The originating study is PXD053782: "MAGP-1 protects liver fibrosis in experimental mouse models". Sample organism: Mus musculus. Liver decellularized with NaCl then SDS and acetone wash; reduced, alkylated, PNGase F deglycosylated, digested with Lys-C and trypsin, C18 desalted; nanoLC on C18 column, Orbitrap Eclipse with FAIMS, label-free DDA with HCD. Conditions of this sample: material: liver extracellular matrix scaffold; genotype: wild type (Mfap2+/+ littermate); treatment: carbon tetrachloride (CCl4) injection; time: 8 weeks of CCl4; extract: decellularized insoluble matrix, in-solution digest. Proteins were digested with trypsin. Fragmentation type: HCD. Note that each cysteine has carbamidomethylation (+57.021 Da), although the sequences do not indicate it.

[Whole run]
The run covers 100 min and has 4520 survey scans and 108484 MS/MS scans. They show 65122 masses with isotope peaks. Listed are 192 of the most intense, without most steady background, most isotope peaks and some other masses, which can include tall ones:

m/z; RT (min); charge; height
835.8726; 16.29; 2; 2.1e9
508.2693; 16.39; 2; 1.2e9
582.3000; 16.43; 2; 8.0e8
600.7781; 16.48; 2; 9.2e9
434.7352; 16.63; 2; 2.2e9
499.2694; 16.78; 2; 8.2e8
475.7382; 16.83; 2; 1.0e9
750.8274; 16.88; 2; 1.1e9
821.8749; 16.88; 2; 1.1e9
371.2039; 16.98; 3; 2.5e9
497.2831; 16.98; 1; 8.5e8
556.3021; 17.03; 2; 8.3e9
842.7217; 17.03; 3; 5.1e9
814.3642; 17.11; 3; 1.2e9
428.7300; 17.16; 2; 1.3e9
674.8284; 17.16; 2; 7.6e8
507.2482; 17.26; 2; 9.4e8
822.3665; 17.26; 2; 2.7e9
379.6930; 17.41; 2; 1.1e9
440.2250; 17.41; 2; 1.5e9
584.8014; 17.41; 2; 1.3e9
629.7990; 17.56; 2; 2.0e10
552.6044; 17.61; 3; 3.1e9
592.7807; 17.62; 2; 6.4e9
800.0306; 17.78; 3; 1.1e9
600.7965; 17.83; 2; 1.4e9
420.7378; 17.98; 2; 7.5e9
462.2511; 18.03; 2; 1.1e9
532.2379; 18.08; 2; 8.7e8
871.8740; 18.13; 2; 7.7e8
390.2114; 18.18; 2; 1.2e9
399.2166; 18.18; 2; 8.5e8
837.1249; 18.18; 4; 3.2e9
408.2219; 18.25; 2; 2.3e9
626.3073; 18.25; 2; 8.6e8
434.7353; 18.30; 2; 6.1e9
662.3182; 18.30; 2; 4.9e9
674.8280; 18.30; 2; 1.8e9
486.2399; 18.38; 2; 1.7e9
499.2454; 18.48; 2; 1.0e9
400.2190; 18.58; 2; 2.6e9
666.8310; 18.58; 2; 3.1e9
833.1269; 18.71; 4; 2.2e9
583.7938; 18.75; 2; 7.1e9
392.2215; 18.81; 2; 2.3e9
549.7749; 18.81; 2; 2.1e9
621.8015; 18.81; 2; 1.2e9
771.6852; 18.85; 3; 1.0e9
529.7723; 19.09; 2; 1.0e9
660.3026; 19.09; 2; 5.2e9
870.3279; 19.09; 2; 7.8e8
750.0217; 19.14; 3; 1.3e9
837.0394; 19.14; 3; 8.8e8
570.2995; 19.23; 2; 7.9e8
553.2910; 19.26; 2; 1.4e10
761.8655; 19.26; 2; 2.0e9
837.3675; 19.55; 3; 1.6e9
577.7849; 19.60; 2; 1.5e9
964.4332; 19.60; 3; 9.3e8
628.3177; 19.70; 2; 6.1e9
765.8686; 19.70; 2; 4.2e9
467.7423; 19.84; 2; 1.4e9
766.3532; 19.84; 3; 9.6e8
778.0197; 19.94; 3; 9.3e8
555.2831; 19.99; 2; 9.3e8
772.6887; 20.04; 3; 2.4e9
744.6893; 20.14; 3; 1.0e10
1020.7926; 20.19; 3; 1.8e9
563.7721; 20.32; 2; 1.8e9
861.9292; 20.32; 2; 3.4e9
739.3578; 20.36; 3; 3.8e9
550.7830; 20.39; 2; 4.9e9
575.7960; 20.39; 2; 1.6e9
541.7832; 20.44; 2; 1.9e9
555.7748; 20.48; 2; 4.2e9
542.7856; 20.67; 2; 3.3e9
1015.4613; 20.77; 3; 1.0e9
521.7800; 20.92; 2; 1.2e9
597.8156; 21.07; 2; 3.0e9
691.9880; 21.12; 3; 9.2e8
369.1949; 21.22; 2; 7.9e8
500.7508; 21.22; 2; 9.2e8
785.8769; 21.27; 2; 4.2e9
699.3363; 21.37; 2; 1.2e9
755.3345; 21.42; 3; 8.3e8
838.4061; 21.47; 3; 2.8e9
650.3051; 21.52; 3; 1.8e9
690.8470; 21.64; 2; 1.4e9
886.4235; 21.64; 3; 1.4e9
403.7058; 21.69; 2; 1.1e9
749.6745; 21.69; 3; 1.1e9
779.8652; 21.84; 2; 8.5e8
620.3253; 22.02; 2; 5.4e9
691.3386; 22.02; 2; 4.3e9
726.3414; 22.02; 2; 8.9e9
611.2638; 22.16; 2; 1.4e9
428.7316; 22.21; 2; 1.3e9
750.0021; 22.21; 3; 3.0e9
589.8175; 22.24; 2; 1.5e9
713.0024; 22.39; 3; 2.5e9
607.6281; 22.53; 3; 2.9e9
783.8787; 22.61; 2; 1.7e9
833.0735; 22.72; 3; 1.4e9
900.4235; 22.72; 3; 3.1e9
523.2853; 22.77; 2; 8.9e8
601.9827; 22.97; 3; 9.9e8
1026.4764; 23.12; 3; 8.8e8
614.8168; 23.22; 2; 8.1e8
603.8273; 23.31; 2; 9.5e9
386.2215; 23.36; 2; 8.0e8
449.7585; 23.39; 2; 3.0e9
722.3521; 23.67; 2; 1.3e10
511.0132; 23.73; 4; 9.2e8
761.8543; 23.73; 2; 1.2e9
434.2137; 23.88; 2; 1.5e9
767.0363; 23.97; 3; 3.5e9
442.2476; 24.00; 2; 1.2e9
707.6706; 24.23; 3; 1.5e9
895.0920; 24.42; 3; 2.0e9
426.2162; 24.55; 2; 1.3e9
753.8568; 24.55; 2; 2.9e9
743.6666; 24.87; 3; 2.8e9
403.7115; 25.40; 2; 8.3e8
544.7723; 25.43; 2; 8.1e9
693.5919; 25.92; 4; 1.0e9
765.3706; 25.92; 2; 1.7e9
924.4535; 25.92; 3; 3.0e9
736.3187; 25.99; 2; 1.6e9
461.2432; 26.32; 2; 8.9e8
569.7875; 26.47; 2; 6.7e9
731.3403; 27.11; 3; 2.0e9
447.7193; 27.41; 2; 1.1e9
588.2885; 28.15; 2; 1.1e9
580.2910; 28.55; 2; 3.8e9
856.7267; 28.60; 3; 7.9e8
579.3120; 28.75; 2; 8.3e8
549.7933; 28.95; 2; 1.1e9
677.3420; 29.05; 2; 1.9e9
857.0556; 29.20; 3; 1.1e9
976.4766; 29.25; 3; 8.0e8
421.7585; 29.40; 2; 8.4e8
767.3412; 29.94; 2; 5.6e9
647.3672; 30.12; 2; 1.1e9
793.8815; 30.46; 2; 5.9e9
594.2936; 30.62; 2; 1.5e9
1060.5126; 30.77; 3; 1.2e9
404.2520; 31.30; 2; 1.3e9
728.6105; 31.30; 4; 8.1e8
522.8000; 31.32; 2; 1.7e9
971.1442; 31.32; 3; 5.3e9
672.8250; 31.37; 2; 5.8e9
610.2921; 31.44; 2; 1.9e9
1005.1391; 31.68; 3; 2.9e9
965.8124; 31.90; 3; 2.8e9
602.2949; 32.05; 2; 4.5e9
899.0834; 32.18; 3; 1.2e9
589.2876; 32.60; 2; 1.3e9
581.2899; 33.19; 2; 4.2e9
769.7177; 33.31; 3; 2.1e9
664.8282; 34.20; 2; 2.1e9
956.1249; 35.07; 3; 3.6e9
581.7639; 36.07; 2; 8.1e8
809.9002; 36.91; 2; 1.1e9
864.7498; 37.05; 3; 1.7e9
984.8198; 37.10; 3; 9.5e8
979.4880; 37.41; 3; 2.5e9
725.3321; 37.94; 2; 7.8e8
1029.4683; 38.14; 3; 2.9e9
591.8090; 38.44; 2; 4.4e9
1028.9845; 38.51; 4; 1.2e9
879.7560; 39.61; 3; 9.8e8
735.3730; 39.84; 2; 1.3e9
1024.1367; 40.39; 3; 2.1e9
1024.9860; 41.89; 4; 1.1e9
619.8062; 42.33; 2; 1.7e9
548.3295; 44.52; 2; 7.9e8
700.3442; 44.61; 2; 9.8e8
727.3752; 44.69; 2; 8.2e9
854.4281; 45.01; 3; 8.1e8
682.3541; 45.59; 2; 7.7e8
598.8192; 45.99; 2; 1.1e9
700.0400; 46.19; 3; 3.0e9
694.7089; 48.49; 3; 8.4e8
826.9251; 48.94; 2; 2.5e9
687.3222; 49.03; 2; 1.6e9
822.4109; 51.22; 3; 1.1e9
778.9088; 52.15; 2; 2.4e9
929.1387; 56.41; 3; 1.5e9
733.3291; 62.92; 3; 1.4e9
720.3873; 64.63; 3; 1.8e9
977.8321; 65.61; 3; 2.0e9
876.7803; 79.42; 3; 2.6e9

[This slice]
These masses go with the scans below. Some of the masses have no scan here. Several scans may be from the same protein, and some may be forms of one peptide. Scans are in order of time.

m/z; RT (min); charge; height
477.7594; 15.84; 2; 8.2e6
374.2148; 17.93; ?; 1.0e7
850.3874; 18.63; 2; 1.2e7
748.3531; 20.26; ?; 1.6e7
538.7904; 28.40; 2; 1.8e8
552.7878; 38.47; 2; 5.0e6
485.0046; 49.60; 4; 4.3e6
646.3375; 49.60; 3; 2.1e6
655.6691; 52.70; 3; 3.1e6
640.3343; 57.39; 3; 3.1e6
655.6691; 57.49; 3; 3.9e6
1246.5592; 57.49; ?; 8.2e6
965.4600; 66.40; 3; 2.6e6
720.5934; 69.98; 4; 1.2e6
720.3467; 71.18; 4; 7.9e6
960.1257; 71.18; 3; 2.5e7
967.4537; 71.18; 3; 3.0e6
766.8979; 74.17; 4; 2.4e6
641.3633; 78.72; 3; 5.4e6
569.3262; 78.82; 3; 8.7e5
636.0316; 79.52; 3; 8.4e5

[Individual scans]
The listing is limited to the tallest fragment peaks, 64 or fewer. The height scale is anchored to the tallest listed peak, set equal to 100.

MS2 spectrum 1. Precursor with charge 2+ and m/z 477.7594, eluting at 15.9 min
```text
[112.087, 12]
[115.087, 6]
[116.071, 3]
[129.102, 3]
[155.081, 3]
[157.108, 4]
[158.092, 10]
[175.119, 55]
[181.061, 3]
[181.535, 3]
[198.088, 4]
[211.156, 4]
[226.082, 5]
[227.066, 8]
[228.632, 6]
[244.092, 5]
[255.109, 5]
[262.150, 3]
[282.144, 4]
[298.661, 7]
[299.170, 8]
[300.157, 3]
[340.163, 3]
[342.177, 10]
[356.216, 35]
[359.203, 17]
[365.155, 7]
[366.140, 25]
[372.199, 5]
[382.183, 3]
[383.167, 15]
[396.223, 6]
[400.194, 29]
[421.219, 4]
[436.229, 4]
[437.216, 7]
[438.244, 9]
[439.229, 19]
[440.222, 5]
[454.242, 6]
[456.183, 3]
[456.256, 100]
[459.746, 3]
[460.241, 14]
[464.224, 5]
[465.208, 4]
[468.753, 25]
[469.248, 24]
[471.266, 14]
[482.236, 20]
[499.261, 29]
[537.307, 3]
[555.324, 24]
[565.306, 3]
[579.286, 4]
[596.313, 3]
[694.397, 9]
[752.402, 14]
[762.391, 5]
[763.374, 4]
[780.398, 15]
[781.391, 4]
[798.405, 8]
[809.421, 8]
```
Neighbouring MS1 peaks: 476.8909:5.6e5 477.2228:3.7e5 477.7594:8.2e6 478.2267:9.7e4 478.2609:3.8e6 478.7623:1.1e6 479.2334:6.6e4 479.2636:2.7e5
Peptide: QDRVPPSR
Conf.: firm
Fragment ions: 456.26 -> y4, 175.12 -> y1, 356.22 -> y6^2, 499.26 -> b4, 400.19 -> b3, 468.75 -> p-H2O^2, 555.32 -> y5, 469.25 -> p-NH3^2, 482.24 -> b4-NH3, 439.23 -> y4-NH3, 359.20 -> y3, 383.17 -> b3-NH3, 780.40 -> b7, 471.27 -> a4, 752.40 -> a7, 112.09 -> imm. R-NH3, 342.18 -> y3-NH3, 158.09 -> y1-NH3, 438.24 -> y4-H2O, 694.40 -> y6-NH3, 227.07 -> b2-NH3, 809.42 -> y7-NH3, 298.66 -> b5^2, 228.63 -> y4^2, 226.08 -> b2-H2O, 244.09 -> b2, 372.20 -> a3, 762.39 -> b7-H2O, 763.37 -> b7-NH3, 157.11 -> y1-H2O, 579.29 -> b5-NH3, 282.14 -> int(PPS), 382.18 -> b3-H2O, 262.15 -> y2, 537.31 -> y5-H2O, 596.31 -> b5

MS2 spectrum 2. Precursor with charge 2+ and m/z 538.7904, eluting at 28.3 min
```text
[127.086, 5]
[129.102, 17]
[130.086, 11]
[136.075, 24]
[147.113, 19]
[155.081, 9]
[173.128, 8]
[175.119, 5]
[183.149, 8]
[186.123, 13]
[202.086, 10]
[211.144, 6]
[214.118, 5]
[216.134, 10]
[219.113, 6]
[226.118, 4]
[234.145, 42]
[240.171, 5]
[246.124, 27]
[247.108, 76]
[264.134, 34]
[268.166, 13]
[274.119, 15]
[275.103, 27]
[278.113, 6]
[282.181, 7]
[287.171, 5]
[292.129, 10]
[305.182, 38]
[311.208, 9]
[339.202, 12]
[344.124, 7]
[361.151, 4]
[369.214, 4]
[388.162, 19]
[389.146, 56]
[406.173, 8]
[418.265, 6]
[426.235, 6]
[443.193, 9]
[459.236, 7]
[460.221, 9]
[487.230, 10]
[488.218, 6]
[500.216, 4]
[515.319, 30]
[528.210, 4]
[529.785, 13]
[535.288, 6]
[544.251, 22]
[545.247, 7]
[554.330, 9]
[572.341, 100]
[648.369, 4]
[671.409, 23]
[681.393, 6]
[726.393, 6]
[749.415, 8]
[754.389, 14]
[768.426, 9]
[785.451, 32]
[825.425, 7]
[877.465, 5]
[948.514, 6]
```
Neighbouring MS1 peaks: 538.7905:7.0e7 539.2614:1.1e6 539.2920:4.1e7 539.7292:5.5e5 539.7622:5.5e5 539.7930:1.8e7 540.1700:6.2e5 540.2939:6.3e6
Peptide: QYNVGPLASK
Conf.: firm
Fragment ions: 572.34 -> y6, 389.15 -> b3-NH3, 234.15 -> y2, 305.18 -> y3, 264.13 -> a2, 785.45 -> y8, 515.32 -> y5, 275.10 -> b2-NH3, 136.08 -> imm. Y, 671.41 -> y7, 544.25 -> b5-H2O, 388.16 -> b3-H2O, 147.11 -> y1, 129.10 -> y1-H2O, 274.12 -> b2-H2O, 754.39 -> b7-H2O, 529.79 -> p-H2O^2, 268.17 -> int(GPL), 186.12 -> int(NV-CO), 339.20 -> int(GPLA), 130.09 -> y1-NH3, 487.23 -> b4-H2O, 292.13 -> b2, 216.13 -> y2-H2O, 768.43 -> y8-NH3, 554.33 -> y6-H2O, 155.08 -> int(GP), 406.17 -> b3, 183.15 -> int(PL-CO), 825.43 -> b8-H2O, 282.18 -> int(PLA), 211.14 -> int(PL), 278.11 -> int(YN), 948.51 -> y9, 418.27 -> y4, 488.22 -> b4-NH3, 287.17 -> y3-H2O, 214.12 -> int(NV), 127.09 -> int(GP-CO), 369.21 -> int(PLAS)

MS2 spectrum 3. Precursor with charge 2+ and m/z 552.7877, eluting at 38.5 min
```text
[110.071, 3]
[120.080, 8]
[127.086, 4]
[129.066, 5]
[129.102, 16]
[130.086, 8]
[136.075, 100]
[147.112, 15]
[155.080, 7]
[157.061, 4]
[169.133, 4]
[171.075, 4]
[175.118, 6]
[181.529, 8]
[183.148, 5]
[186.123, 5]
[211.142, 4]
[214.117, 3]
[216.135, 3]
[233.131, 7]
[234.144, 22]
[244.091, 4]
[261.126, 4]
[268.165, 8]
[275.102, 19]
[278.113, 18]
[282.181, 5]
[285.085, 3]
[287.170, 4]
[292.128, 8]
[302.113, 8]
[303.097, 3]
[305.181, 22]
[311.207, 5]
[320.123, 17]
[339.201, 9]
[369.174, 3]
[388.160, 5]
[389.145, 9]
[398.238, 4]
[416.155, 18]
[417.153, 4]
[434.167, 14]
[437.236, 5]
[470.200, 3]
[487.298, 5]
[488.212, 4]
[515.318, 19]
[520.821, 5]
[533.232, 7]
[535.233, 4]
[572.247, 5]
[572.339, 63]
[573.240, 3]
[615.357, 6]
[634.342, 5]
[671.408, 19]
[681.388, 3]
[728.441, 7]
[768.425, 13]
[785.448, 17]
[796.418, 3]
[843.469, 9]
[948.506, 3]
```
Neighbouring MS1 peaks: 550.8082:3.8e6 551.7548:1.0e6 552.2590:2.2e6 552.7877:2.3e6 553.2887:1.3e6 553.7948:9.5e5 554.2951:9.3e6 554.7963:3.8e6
Relative to scan 2, the neutral mass is about 27.99 Da heavier. Recurring here: scan 2's y1, y2, y3, y5, y6, y7, y8 and y9. Shifted by that mass: scan 2's b2 to 320.12, b3 to 434.17.
Peptide: [Formyl]-QYNVGPLASK
Conf.: good
Fragment ions: 136.08 -> imm. Y, 572.34 -> y6, 305.18 -> y3, 234.14 -> y2, 515.32 -> y5, 671.41 -> y7, 416.16 -> b3-H2O, 278.11 -> int(YN), 785.45 -> y8, 320.12 -> b2, 129.10 -> y1-H2O, 147.11 -> y1, 434.17 -> b3, 768.43 -> y8-NH3, 339.20 -> int(GPLA), 268.17 -> int(GPL), 302.11 -> b2-H2O, 292.13 -> a2, 130.09 -> y1-NH3, 155.08 -> int(GP), 533.23 -> b4, 282.18 -> int(PLA), 183.15 -> int(PL-CO), 186.12 -> int(NV-CO), 572.25 -> b5-H2O, 129.07 -> a1, 157.06 -> b1, 287.17 -> y3-H2O, 211.14 -> int(PL), 127.09 -> int(GP-CO), 216.14 -> y2-H2O, 303.10 -> b2-NH3, 214.12 -> int(NV), 948.51 -> y9

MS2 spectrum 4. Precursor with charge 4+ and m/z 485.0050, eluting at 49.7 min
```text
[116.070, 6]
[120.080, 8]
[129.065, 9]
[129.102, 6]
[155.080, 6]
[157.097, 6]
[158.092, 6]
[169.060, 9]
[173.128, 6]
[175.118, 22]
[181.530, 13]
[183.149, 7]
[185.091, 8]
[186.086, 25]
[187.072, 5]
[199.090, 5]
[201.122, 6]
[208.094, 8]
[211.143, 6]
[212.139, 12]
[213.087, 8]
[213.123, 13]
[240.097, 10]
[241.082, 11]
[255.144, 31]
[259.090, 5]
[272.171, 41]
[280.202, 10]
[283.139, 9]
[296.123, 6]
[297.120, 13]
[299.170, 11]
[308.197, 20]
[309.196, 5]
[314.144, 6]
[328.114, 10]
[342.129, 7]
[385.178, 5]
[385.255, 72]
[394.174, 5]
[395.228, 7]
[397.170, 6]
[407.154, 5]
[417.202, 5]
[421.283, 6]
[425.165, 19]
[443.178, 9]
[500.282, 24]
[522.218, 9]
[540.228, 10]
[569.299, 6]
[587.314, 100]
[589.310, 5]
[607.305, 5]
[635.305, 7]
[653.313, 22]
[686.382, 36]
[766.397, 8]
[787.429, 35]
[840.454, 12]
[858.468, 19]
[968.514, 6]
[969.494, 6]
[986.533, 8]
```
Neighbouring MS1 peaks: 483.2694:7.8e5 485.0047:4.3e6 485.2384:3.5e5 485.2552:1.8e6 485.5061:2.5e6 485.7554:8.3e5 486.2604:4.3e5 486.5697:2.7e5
Peptide: EESPPLIGQQATVSDIPR
Conf.: firm
Fragment ions: 587.31 -> y5, 385.26 -> y3, 272.17 -> y2, 686.38 -> y6, 787.43 -> y7, 255.14 -> y2-NH3, 186.09 -> int(GQ), 500.28 -> y4, 653.31 -> b6, 175.12 -> y1, 308.20 -> int(PPL), 858.47 -> y8, 425.17 -> b4-H2O, 840.45 -> y8-H2O, 241.08 -> b2-H2O, 299.17 -> int(IGQ), 540.23 -> b5, 328.11 -> b3-H2O, 443.18 -> b4, 522.22 -> b5-H2O, 185.09 -> int(SP), 986.53 -> y9, 766.40 -> b7, 395.23 -> int(SPPL), 635.31 -> b6-H2O, 183.15 -> int(PL-CO), 968.51 -> y9-H2O, 969.49 -> y9-NH3, 173.13 -> int(TV-CO), 421.28 -> int(PPLI), 157.10 -> int(SP-CO), 211.14 -> int(PL), 569.30 -> y5-H2O, 158.09 -> y1-NH3, 314.14 -> int(GQQ), 201.12 -> int(TV), 259.09 -> b2

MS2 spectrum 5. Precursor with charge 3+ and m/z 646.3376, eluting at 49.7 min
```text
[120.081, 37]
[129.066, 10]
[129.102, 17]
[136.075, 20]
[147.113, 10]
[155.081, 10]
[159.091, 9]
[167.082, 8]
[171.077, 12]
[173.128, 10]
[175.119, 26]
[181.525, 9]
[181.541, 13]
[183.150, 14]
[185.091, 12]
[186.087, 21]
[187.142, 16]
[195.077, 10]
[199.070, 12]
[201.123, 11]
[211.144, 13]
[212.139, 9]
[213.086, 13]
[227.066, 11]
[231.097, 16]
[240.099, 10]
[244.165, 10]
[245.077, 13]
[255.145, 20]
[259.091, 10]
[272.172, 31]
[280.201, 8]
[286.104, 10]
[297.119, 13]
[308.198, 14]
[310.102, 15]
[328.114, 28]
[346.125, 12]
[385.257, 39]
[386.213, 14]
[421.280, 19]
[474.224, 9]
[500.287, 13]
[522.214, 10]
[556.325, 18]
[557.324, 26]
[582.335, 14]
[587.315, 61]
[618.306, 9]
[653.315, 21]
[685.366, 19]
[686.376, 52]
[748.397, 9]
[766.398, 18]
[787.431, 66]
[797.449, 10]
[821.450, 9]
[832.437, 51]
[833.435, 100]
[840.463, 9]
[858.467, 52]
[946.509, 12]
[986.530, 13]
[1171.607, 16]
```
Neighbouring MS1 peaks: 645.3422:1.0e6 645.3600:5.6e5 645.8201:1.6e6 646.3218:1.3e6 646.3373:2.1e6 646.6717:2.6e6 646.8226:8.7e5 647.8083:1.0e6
Same neutral mass as scan 4, at another charge and at about the same time. Recurring here: that scan's y1, y2, y3, y4, y5, y7, y8 and y9.
Peptide: EESPPLIGQQATVSDIPR
Conf.: firm
Fragment ions: 787.43 -> y7, 587.32 -> y5, 858.47 -> y8, 385.26 -> y3, 272.17 -> y2, 328.11 -> b3-H2O, 175.12 -> y1, 653.32 -> b6, 186.09 -> int(GQ), 255.15 -> y2-NH3, 421.28 -> int(PPLI), 766.40 -> b7, 1171.61 -> y11, 231.10 -> a2, 308.20 -> int(PPL), 183.15 -> int(PL-CO), 500.29 -> y4, 211.14 -> int(PL), 986.53 -> y9, 346.13 -> b3, 185.09 -> int(SP), 201.12 -> int(TV), 522.21 -> b5-H2O, 259.09 -> b2, 173.13 -> int(TV-CO), 840.46 -> y8-H2O, 167.08 -> int(SP-H2O)

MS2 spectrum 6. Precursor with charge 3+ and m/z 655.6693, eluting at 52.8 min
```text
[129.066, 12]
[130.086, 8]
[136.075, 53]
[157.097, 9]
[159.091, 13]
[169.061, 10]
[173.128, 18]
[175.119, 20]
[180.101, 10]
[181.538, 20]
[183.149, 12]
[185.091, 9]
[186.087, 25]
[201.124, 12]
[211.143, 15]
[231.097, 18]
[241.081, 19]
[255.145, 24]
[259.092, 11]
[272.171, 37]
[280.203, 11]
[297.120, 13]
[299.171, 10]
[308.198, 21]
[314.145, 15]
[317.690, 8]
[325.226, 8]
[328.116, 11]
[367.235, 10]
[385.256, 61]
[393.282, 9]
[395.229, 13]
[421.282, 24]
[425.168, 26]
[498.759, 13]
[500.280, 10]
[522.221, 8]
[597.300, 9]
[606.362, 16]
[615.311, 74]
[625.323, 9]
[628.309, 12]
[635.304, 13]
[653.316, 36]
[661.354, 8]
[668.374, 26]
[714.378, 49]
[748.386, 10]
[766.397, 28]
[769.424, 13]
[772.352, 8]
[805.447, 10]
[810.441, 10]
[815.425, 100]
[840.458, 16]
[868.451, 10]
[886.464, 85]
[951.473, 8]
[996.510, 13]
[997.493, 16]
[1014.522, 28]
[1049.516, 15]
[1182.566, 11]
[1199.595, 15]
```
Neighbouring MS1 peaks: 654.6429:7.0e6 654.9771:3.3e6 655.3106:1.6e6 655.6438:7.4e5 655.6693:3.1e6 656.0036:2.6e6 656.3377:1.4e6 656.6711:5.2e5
Compared with scan 5, the neutral mass is about 28.00 Da heavier. The peaks in common include that scan's b2, b6, b7, y1, y2, y3 and y4. Moved by the same mass: scan 5's y5 to 615.31, y7 to 815.43, y8 to 886.46, y9 to 1014.52, y11 to 1199.60.
Peptide: EESPPLIGQQATVS[Formyl]DIPR
Conf.: good
Fragment ions: 815.43 -> y7, 886.46 -> y8, 615.31 -> y5, 385.26 -> y3, 714.38 -> y6, 272.17 -> y2, 653.32 -> b6, 1014.52 -> y9, 766.40 -> b7, 425.17 -> b4-H2O, 186.09 -> int(GQ), 255.15 -> y2-NH3, 421.28 -> int(PPLI), 308.20 -> int(PPL), 175.12 -> y1, 241.08 -> b2-H2O, 231.10 -> a2, 173.13 -> int(TV-CO), 606.36 -> int(PPLIGQ), 997.49 -> y9-NH3, 211.14 -> int(PL), 1199.60 -> y11, 314.15 -> int(GQQ), 635.30 -> b6-H2O, 996.51 -> y9-H2O, 395.23 -> int(SPPL), 498.76 -> y9-H2O^2, 183.15 -> int(PL-CO), 201.12 -> int(TV), 328.12 -> b3-H2O, 1182.57 -> y11-NH3, 259.09 -> b2, 868.45 -> y8-H2O, 810.44 -> y15^2, 299.17 -> int(IGQ), 748.39 -> b7-H2O, 500.28 -> y4, 625.32 -> a6, 597.30 -> y5-H2O, 157.10 -> int(SP-CO), 185.09 -> int(SP), 951.47 -> b9, 522.22 -> b5-H2O

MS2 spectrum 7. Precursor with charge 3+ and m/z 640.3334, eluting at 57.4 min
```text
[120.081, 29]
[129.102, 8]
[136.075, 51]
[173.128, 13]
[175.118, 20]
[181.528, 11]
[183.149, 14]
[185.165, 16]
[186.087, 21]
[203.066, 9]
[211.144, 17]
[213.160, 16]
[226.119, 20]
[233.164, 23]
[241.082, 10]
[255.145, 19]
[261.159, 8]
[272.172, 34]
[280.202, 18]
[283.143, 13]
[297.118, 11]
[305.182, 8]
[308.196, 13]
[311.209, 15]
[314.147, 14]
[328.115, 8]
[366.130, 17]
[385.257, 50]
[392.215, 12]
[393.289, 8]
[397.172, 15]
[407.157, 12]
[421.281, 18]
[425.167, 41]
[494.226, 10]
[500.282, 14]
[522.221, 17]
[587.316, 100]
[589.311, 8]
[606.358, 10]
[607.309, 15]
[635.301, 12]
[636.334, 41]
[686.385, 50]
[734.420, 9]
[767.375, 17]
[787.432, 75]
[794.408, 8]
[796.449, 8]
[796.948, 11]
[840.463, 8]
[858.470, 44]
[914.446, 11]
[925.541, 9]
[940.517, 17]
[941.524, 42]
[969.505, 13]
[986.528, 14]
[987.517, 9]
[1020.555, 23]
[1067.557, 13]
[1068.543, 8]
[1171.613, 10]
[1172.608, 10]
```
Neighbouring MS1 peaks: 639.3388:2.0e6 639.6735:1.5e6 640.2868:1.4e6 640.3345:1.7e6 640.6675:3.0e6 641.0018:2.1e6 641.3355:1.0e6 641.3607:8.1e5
Peptide: EES[Dehydrated]PPLIGQQATVSDIPR
Conf.: tentative
Other contenders: EE[Dehydrated]SPPLIGQQATVSDIPR, speculative; E[Dehydrated]ESPPLIGQQATVSDIPR, speculative
These differ only in where the modification sits.
Fragment ions (first sequence): 587.32 -> y5, 787.43 -> y7, 385.26 -> y3, 686.39 -> y6, 858.47 -> y8, 425.17 -> b4, 272.17 -> y2, 186.09 -> int(GQ), 175.12 -> y1, 255.15 -> y2-NH3, 421.28 -> int(PPLI), 211.14 -> int(PL), 522.22 -> b5, 607.31 -> a6, 397.17 -> a4, 183.15 -> int(PL-CO), 500.28 -> y4, 986.53 -> y9, 314.15 -> int(GQQ), 308.20 -> int(PPL), 969.51 -> y9-NH3, 635.30 -> b6, 407.16 -> b4-H2O, 796.95 -> y15^2 13C, 241.08 -> b2-H2O, 494.23 -> a5, 1172.61 -> y11 13C, 1171.61 -> y11, 606.36 -> int(PPLIGQ), 203.07 -> int(SD), 796.45 -> y15^2, 840.46 -> y8-H2O, 328.12 -> b3

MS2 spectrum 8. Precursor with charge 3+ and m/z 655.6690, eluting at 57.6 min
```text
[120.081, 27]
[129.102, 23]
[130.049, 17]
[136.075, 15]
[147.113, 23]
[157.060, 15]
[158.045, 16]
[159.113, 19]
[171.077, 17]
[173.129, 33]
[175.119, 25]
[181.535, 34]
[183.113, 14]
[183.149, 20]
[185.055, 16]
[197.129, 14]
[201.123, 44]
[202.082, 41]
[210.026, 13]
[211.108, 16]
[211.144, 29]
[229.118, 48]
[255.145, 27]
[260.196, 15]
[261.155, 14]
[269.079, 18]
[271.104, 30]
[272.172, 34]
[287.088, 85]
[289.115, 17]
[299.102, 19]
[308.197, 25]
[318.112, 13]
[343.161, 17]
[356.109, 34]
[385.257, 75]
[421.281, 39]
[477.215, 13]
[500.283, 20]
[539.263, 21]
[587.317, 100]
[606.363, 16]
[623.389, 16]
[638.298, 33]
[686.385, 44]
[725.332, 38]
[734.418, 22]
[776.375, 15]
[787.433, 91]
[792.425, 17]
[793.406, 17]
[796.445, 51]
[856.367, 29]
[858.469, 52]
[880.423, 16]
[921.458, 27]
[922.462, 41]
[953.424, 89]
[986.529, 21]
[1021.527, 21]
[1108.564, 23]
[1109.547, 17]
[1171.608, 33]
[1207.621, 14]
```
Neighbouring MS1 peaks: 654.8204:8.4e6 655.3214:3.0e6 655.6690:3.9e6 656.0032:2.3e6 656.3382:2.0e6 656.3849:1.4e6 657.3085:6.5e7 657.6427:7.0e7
Same precursor as scan 6, but 5 min later. A modification may sit on another residue here, which would move the fragments between the two sites. Shared peaks include scan 6's y1, y2, y3 and y4.
Peptide: [Formyl]-EESPPLIGQQATVSDIPR
Conf.: good
Fragment ions: 587.32 -> y5, 787.43 -> y7, 287.09 -> b2, 385.26 -> y3, 858.47 -> y8, 796.45 -> y15^2, 229.12 -> int(DI), 686.39 -> y6, 201.12 -> int(TV), 421.28 -> int(PPLI), 356.11 -> b3-H2O, 272.17 -> y2, 173.13 -> int(TV-CO), 1171.61 -> y11, 211.14 -> int(PL), 255.15 -> y2-NH3, 308.20 -> int(PPL), 175.12 -> y1, 986.53 -> y9, 183.15 -> int(PL-CO), 500.28 -> y4, 269.08 -> b2-H2O, 130.05 -> a1, 158.05 -> b1, 606.36 -> int(PPLIGQ), 183.11 -> int(TV-H2O)

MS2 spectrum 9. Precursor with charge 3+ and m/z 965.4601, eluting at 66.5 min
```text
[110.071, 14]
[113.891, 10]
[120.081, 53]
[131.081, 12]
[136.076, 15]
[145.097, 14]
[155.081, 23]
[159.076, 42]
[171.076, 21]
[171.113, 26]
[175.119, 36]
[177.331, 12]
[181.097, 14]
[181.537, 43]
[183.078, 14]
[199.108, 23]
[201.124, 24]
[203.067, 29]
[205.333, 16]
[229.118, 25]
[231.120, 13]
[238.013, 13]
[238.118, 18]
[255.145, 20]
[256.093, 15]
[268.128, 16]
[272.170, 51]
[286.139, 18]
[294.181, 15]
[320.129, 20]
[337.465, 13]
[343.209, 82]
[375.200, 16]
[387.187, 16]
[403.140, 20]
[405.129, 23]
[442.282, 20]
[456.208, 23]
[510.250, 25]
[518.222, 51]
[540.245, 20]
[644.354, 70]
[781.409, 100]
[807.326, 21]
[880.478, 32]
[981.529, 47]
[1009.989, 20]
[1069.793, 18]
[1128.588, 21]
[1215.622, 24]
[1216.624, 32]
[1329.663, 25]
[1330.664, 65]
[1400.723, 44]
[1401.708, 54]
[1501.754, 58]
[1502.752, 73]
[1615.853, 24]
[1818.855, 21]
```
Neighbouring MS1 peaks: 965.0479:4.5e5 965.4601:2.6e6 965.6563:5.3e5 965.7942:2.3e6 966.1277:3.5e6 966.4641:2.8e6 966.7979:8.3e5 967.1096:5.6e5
Peptide: TGLDSPTGFDSSDITANSFTVHW[Oxidation]VAPR
Conf.: good
Fragment ions: 781.41 -> y6, 343.21 -> y3, 1502.75 -> y13 13C, 644.35 -> y5, 1501.75 -> y13, 120.08 -> imm. F, 272.17 -> y2, 518.22 -> int(PTGFD), 981.53 -> y8, 1400.72 -> y12, 159.08 -> b2, 175.12 -> y1, 880.48 -> y7, 1216.62 -> y10 13C, 203.07 -> int(DS), 171.11 -> int(GL), 229.12 -> int(LD), 1329.66 -> y11, 201.12 -> int(TV), 1215.62 -> y10, 199.11 -> int(PT), 456.21 -> b5-H2O, 1128.59 -> y9, 255.15 -> y2-NH3, 442.28 -> y4, 1009.99 -> y18^2, 286.14 -> int(GLD), 387.19 -> b4, 110.07 -> imm. H, 181.10 -> int(PT-H2O), 131.08 -> a2

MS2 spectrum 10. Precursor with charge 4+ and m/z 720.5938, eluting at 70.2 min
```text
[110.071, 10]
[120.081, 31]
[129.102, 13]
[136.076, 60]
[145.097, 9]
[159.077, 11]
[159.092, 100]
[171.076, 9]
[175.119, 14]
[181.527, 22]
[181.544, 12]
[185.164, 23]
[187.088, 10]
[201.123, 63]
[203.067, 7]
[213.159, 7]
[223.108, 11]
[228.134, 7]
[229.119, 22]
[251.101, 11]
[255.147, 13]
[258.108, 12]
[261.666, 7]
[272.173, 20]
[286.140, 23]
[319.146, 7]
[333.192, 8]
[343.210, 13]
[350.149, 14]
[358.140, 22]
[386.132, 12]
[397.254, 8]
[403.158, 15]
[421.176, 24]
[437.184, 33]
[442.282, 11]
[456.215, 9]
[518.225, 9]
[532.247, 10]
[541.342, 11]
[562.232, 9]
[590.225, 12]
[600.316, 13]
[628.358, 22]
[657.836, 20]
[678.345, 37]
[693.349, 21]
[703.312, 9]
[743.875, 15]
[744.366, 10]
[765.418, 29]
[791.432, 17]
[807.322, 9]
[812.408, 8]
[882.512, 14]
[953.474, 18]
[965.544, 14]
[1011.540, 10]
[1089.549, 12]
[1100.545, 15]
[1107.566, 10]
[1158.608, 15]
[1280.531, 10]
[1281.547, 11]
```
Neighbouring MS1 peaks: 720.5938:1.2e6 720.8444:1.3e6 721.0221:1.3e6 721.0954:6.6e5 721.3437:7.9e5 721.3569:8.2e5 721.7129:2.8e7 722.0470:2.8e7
Against scan 9, this peptide measures about 15.01 Da lighter. The peaks in common include that scan's b2, y1, y2, y3 and y4.
Peptide: TGLDSPTGFDSSDITAN[Deamidated]SFTVHWVAPR
Conf.: firm
Fragment ions: 159.09 -> imm. W, 120.08 -> imm. F, 765.42 -> y6, 421.18 -> int(TGFD), 286.14 -> int(GLD), 628.36 -> y5, 693.35 -> y12^2, 272.17 -> y2, 657.84 -> y11^2, 743.88 -> y13^2, 965.54 -> y8, 175.12 -> y1, 255.15 -> y2-NH3, 343.21 -> y3, 600.32 -> y10^2, 442.28 -> y4, 159.08 -> b2, 110.07 -> imm. H, 1280.53 -> b13, 518.23 -> int(PTGFD), 456.22 -> b5-H2O

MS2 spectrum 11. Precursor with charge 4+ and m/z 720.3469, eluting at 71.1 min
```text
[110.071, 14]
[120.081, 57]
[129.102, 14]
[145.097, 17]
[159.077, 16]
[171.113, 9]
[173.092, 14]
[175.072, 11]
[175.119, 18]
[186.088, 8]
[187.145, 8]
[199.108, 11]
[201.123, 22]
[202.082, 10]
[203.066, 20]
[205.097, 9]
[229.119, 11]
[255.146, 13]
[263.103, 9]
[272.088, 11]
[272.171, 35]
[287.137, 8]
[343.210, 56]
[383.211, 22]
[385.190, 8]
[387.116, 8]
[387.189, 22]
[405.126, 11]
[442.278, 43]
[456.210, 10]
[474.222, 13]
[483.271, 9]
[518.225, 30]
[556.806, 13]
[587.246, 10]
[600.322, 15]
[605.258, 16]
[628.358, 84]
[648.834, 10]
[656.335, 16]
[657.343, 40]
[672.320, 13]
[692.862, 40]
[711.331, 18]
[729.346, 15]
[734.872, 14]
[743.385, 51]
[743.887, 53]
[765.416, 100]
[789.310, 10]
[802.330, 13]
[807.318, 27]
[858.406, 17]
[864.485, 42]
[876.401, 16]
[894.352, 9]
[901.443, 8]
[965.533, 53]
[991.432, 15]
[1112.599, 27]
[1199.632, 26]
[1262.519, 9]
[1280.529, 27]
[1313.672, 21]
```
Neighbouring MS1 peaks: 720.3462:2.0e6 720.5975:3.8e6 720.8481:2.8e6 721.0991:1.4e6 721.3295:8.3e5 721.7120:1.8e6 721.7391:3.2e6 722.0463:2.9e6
Against scan 10, the neutral mass is about 0.99 Da lighter. Shared peaks include scan 10's y1, y2, y3, y4, y5, y6, y8 and y10^2. Moved by the same mass, divided by the ion's charge: scan 10's y11^2 to 657.34, y12^2 to 692.86, y13^2 to 743.39.
Peptide: TGLDSPTGFDSSDITANSFTVHWVAPR
Conf.: firm
Fragment ions: 765.42 -> y6, 628.36 -> y5, 120.08 -> imm. F, 343.21 -> y3, 965.53 -> y8, 743.89 -> y13^2 13C, 743.39 -> y13^2, 442.28 -> y4, 864.49 -> y7, 692.86 -> y12^2, 657.34 -> y11^2, 272.17 -> y2, 518.23 -> int(PTGFD), 1280.53 -> b13, 1112.60 -> y9, 1199.63 -> y10, 201.12 -> int(TV), 387.19 -> b4, 383.21 -> y6^2, 1313.67 -> y11, 203.07 -> int(DS), 175.12 -> y1, 711.33 -> b8-H2O, 145.10 -> int(TA-CO), 858.41 -> b9-H2O, 605.26 -> int(PTGFDS), 876.40 -> b9, 159.08 -> b2, 729.35 -> b8, 600.32 -> y10^2, 991.43 -> b10, 734.87 -> y13-NH3^2, 110.07 -> imm. H, 173.09 -> int(TA), 474.22 -> b5, 672.32 -> b7, 255.15 -> y2-NH3, 556.81 -> y9^2, 175.07 -> int(SS), 229.12 -> int(LD), 199.11 -> int(PT), 405.13 -> int(DSSD), 648.83 -> y11-NH3^2, 456.21 -> b5-H2O, 202.08 -> int(NS), 171.11 -> int(GL), 263.10 -> int(FD), 205.10 -> int(GF), 1262.52 -> b13-H2O, 483.27 -> y8^2, 287.14 -> int(TAN), 186.09 -> int(AN)

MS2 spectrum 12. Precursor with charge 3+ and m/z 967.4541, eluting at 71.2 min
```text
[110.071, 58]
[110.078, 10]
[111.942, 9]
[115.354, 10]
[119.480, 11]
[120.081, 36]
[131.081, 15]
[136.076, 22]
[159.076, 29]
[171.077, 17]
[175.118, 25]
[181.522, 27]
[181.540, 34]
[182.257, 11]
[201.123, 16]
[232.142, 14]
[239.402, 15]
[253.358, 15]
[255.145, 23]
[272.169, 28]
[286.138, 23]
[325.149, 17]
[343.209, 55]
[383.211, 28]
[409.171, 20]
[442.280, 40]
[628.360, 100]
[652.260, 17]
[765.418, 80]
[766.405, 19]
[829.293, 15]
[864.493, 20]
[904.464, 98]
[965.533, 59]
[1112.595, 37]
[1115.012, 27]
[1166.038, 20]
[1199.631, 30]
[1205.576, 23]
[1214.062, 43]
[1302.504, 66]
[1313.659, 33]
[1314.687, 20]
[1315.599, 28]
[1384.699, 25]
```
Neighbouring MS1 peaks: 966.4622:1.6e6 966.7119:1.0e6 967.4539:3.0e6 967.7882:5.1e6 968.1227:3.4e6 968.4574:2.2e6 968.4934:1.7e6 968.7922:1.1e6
Relative to scan 11, this peptide measures about 21.98 Da heavier. Shared peaks include scan 11's y5, y6, y6^2, y7, y8, y9, y10 and y11. Shifted by that mass: scan 11's b13 to 1302.50.
Peptide: TGLDSPTGFDSSDITANSFTVHWVAPR with a sodium ion in place of a proton (+21.982 Da) (unlocalised)
Conf.: good
Fragment ions: 628.36 -> y5, 765.42 -> y6, 1302.50 -> b13, 965.53 -> y8, 110.07 -> imm. H, 343.21 -> y3, 1214.06 -> y22^2, 442.28 -> y4, 1112.60 -> y9, 120.08 -> imm. F, 1313.66 -> y11, 1199.63 -> y10, 159.08 -> b2, 383.21 -> y6^2, 272.17 -> y2, 1115.01 -> y20^2, 1384.70 -> y12, 175.12 -> y1, 286.14 -> int(GLD), 1205.58 -> y22-NH3^2, 255.15 -> y2-NH3, 864.49 -> y7, 201.12 -> int(TV), 131.08 -> a2

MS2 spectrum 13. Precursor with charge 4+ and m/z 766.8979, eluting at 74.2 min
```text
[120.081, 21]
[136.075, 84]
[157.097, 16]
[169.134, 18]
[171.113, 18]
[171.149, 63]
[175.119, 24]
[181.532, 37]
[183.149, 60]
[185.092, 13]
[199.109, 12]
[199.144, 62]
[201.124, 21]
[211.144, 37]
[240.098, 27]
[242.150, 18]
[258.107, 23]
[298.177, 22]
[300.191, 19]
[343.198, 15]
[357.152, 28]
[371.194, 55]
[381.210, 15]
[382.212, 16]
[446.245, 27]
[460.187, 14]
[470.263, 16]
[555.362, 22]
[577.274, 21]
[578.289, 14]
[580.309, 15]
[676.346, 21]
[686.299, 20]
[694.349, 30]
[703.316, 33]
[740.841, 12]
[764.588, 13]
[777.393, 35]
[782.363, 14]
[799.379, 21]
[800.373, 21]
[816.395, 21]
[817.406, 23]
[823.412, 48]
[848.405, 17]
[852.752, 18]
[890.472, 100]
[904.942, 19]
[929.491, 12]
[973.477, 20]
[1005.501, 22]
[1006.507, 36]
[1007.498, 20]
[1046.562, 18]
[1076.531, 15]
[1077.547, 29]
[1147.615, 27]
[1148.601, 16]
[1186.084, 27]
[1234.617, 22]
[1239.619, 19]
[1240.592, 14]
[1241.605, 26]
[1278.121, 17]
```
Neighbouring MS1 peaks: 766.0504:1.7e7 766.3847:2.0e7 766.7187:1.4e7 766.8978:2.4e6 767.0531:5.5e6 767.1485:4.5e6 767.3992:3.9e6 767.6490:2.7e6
Peptide: VVTPLSPPTNLHLEANPDTGVLTVSWER, carrying a sodium ion in place of a proton (+21.982 Da) at an undetermined site
Conf.: good
Fragment ions: 890.47 -> y7, 171.15 -> a2, 199.14 -> b2, 823.41 -> y22^3, 777.39 -> y6, 1186.08 -> y21^2, 1147.62 -> y10, 175.12 -> y1, 298.18 -> int(VTP), 1234.62 -> y22^2, 577.27 -> y4, 676.35 -> y5, 973.48 -> y17^2, 300.19 -> b3, 904.94 -> y16^2, 1046.56 -> y9, 848.41 -> y15^2, 1278.12 -> y23^2

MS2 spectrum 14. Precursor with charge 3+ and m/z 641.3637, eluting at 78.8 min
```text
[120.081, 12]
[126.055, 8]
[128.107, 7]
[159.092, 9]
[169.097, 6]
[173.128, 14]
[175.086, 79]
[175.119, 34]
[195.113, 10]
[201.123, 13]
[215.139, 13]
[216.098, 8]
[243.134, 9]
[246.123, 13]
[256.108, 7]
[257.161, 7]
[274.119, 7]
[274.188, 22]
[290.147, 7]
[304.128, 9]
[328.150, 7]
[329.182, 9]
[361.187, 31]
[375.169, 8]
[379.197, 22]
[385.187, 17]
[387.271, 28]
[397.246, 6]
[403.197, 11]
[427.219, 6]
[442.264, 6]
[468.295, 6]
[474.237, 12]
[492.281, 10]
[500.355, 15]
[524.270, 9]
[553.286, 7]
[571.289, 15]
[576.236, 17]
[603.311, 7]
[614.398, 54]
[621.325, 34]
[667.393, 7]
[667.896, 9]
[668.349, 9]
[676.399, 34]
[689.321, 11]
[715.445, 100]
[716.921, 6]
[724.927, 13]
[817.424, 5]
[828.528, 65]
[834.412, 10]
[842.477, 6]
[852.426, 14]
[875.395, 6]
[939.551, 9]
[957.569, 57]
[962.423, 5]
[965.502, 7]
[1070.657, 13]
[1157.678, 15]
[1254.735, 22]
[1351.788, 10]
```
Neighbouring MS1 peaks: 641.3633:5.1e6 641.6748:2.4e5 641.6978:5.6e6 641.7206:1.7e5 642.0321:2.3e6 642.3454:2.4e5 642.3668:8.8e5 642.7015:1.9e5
Peptide: VTW[Oxidation]APPPSIELTNLLVR
Conf.: good
Fragment ions: 715.45 -> y6, 828.53 -> y7, 957.57 -> y8, 614.40 -> y5, 676.40 -> y12^2, 175.12 -> y1, 621.33 -> int(PPPSIE), 387.27 -> y3, 1254.74 -> y11, 379.20 -> int(PPPS), 274.19 -> y2, 385.19 -> b3-H2O, 500.36 -> y4, 571.29 -> b5, 1157.68 -> y10, 173.13 -> a2, 852.43 -> b8, 246.12 -> int(W[Oxidation]A-CO), 724.93 -> y13^2, 201.12 -> b2, 215.14 -> int(LT), 1070.66 -> y9, 474.24 -> b4, 403.20 -> b3, 1351.79 -> y12, 834.41 -> b8-H2O, 492.28 -> int(PPPSI), 195.11 -> int(PP), 304.13 -> int(TW[Oxidation]), 243.13 -> int(IE), 329.18 -> int(LTN), 939.55 -> y8-H2O, 524.27 -> int(PPSIE), 667.90 -> y12-H2O^2 13C, 159.09 -> imm. W, 216.10 -> int(TN), 375.17 -> int(TW[Oxidation]A), 965.50 -> b9, 257.16 -> y2-NH3, 274.12 -> int(W[Oxidation]A), 667.39 -> y12-H2O^2, 427.22 -> int(PSIE), 442.26 -> int(LTNL), 169.10 -> int(AP)

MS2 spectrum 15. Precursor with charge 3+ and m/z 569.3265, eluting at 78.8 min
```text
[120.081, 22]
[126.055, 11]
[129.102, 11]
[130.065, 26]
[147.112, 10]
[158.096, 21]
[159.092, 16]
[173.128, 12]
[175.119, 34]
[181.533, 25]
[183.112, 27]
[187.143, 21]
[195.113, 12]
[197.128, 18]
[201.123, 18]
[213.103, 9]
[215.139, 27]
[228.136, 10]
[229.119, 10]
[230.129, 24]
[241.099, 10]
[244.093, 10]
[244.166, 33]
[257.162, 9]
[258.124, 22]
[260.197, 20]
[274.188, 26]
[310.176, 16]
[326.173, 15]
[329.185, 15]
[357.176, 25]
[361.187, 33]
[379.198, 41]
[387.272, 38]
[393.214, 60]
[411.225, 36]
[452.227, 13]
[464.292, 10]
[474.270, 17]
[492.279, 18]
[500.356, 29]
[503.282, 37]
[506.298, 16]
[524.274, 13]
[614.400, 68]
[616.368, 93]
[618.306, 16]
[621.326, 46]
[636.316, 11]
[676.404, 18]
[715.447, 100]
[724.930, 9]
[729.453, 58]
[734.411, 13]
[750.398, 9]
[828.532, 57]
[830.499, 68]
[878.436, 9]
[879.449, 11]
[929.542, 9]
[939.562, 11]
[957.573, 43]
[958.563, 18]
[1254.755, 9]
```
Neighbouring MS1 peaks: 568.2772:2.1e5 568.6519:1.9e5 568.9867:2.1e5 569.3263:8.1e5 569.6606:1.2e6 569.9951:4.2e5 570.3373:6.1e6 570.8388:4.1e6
Relative to scan 14, the neutral mass is about 216.11 Da lighter. Shared peaks include that scan's y4, y5, y6, y7, y8, y11, y12^2 and y13^2. Shifted by that mass: that scan's b4 to 258.12 (b2 here), b8 to 636.32 (b6 here).
Peptide: WAPPPSIELTNLLVR
Conf.: firm
Fragment ions: 715.45 -> y6, 614.40 -> y5, 828.53 -> y7, 621.33 -> int(PPPSIE), 957.57 -> y8, 379.20 -> int(PPPS), 387.27 -> y3, 175.12 -> y1, 500.36 -> y4, 274.19 -> y2, 230.13 -> a2, 258.12 -> b2, 676.40 -> y12^2, 159.09 -> imm. W, 618.31 -> b6-H2O, 329.19 -> int(LTN), 452.23 -> b4, 524.27 -> int(PPSIE), 636.32 -> b6, 939.56 -> y8-H2O, 724.93 -> y13^2, 878.44 -> b8, 1254.76 -> y11, 257.16 -> y2-NH3

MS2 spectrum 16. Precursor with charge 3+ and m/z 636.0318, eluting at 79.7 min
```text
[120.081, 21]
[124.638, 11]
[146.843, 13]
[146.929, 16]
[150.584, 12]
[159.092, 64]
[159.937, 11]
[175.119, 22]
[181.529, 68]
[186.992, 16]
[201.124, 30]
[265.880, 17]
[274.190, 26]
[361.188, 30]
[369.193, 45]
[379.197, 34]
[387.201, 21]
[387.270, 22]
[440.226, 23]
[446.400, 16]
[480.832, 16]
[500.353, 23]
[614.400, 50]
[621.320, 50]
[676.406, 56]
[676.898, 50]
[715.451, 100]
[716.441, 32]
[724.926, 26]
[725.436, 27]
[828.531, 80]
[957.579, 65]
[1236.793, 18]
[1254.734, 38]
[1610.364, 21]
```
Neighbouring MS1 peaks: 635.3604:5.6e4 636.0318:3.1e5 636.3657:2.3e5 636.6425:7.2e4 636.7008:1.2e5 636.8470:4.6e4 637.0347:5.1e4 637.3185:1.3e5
Compared with scan 14, the neutral mass is about 16.00 Da lighter. The peaks in common include scan 14's y4, y5, y6, y7, y8, y11, y12^2 and y13^2. Shifted by that mass: that scan's b3 to 387.20.
Peptide: VTWAPPPSIELTNLLVR
Conf.: firm
Fragment ions: 715.45 -> y6, 828.53 -> y7, 957.58 -> y8, 159.09 -> imm. W, 676.41 -> y12^2, 614.40 -> y5, 621.32 -> int(PPPSIE), 369.19 -> b3-H2O, 1254.73 -> y11, 379.20 -> int(PPPS), 201.12 -> b2, 724.93 -> y13^2, 274.19 -> y2, 440.23 -> b4-H2O, 500.35 -> y4, 387.27 -> y3, 175.12 -> y1, 387.20 -> b3

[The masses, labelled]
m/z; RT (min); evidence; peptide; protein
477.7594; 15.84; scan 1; QDRVPPSR; Fn1
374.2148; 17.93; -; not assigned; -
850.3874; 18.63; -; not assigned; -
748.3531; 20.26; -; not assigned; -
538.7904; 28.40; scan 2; QYNVGPLASK; Fn1
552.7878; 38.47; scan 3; [Formyl]-QYNVGPLASK; Fn1
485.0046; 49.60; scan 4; EESPPLIGQQATVSDIPR; Fn1
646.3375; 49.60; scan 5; EESPPLIGQQATVSDIPR; Fn1
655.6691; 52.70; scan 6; EESPPLIGQQATVS[Formyl]DIPR; Fn1
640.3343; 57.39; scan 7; EES[Dehydrated]PPLIGQQATVSDIPR (site uncertain); Fn1
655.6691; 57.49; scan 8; [Formyl]-EESPPLIGQQATVSDIPR; Fn1
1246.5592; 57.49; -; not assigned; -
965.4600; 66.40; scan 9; TGLDSPTGFDSSDITANSFTVHW[Oxidation]VAPR; Fn1
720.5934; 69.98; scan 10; TGLDSPTGFDSSDITAN[Deamidated]SFTVHWVAPR; Fn1
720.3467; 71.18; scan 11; TGLDSPTGFDSSDITANSFTVHWVAPR; Fn1
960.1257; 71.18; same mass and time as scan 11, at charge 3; TGLDSPTGFDSSDITANSFTVHWVAPR; Fn1
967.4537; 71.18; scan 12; TGLDSPTGFDSSDITANSFTVHWVAPR + a sodium ion in place of a proton (+21.982 Da) (site open); Fn1
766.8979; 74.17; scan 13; VVTPLSPPTNLHLEANPDTGVLTVSWER with a sodium ion in place of a proton (+21.982 Da); the site is not settled; Fn1
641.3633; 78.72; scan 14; VTW[Oxidation]APPPSIELTNLLVR; Fn1
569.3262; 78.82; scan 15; WAPPPSIELTNLLVR; Fn1
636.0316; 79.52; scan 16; VTWAPPPSIELTNLLVR; Fn1

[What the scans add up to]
- Scans 1, 2, 3, 4, 5, 6, 7, 8, 9, 10, 11, 12, 13, 14, 15 and 16: 7 peptides of Fibronectin (Fn1, P11276). These scans cover residues 1040-1049, 1169-1196, 1375-1391, 1446-1472, 1493-1500 and 1525-1542 of its 2477 residues.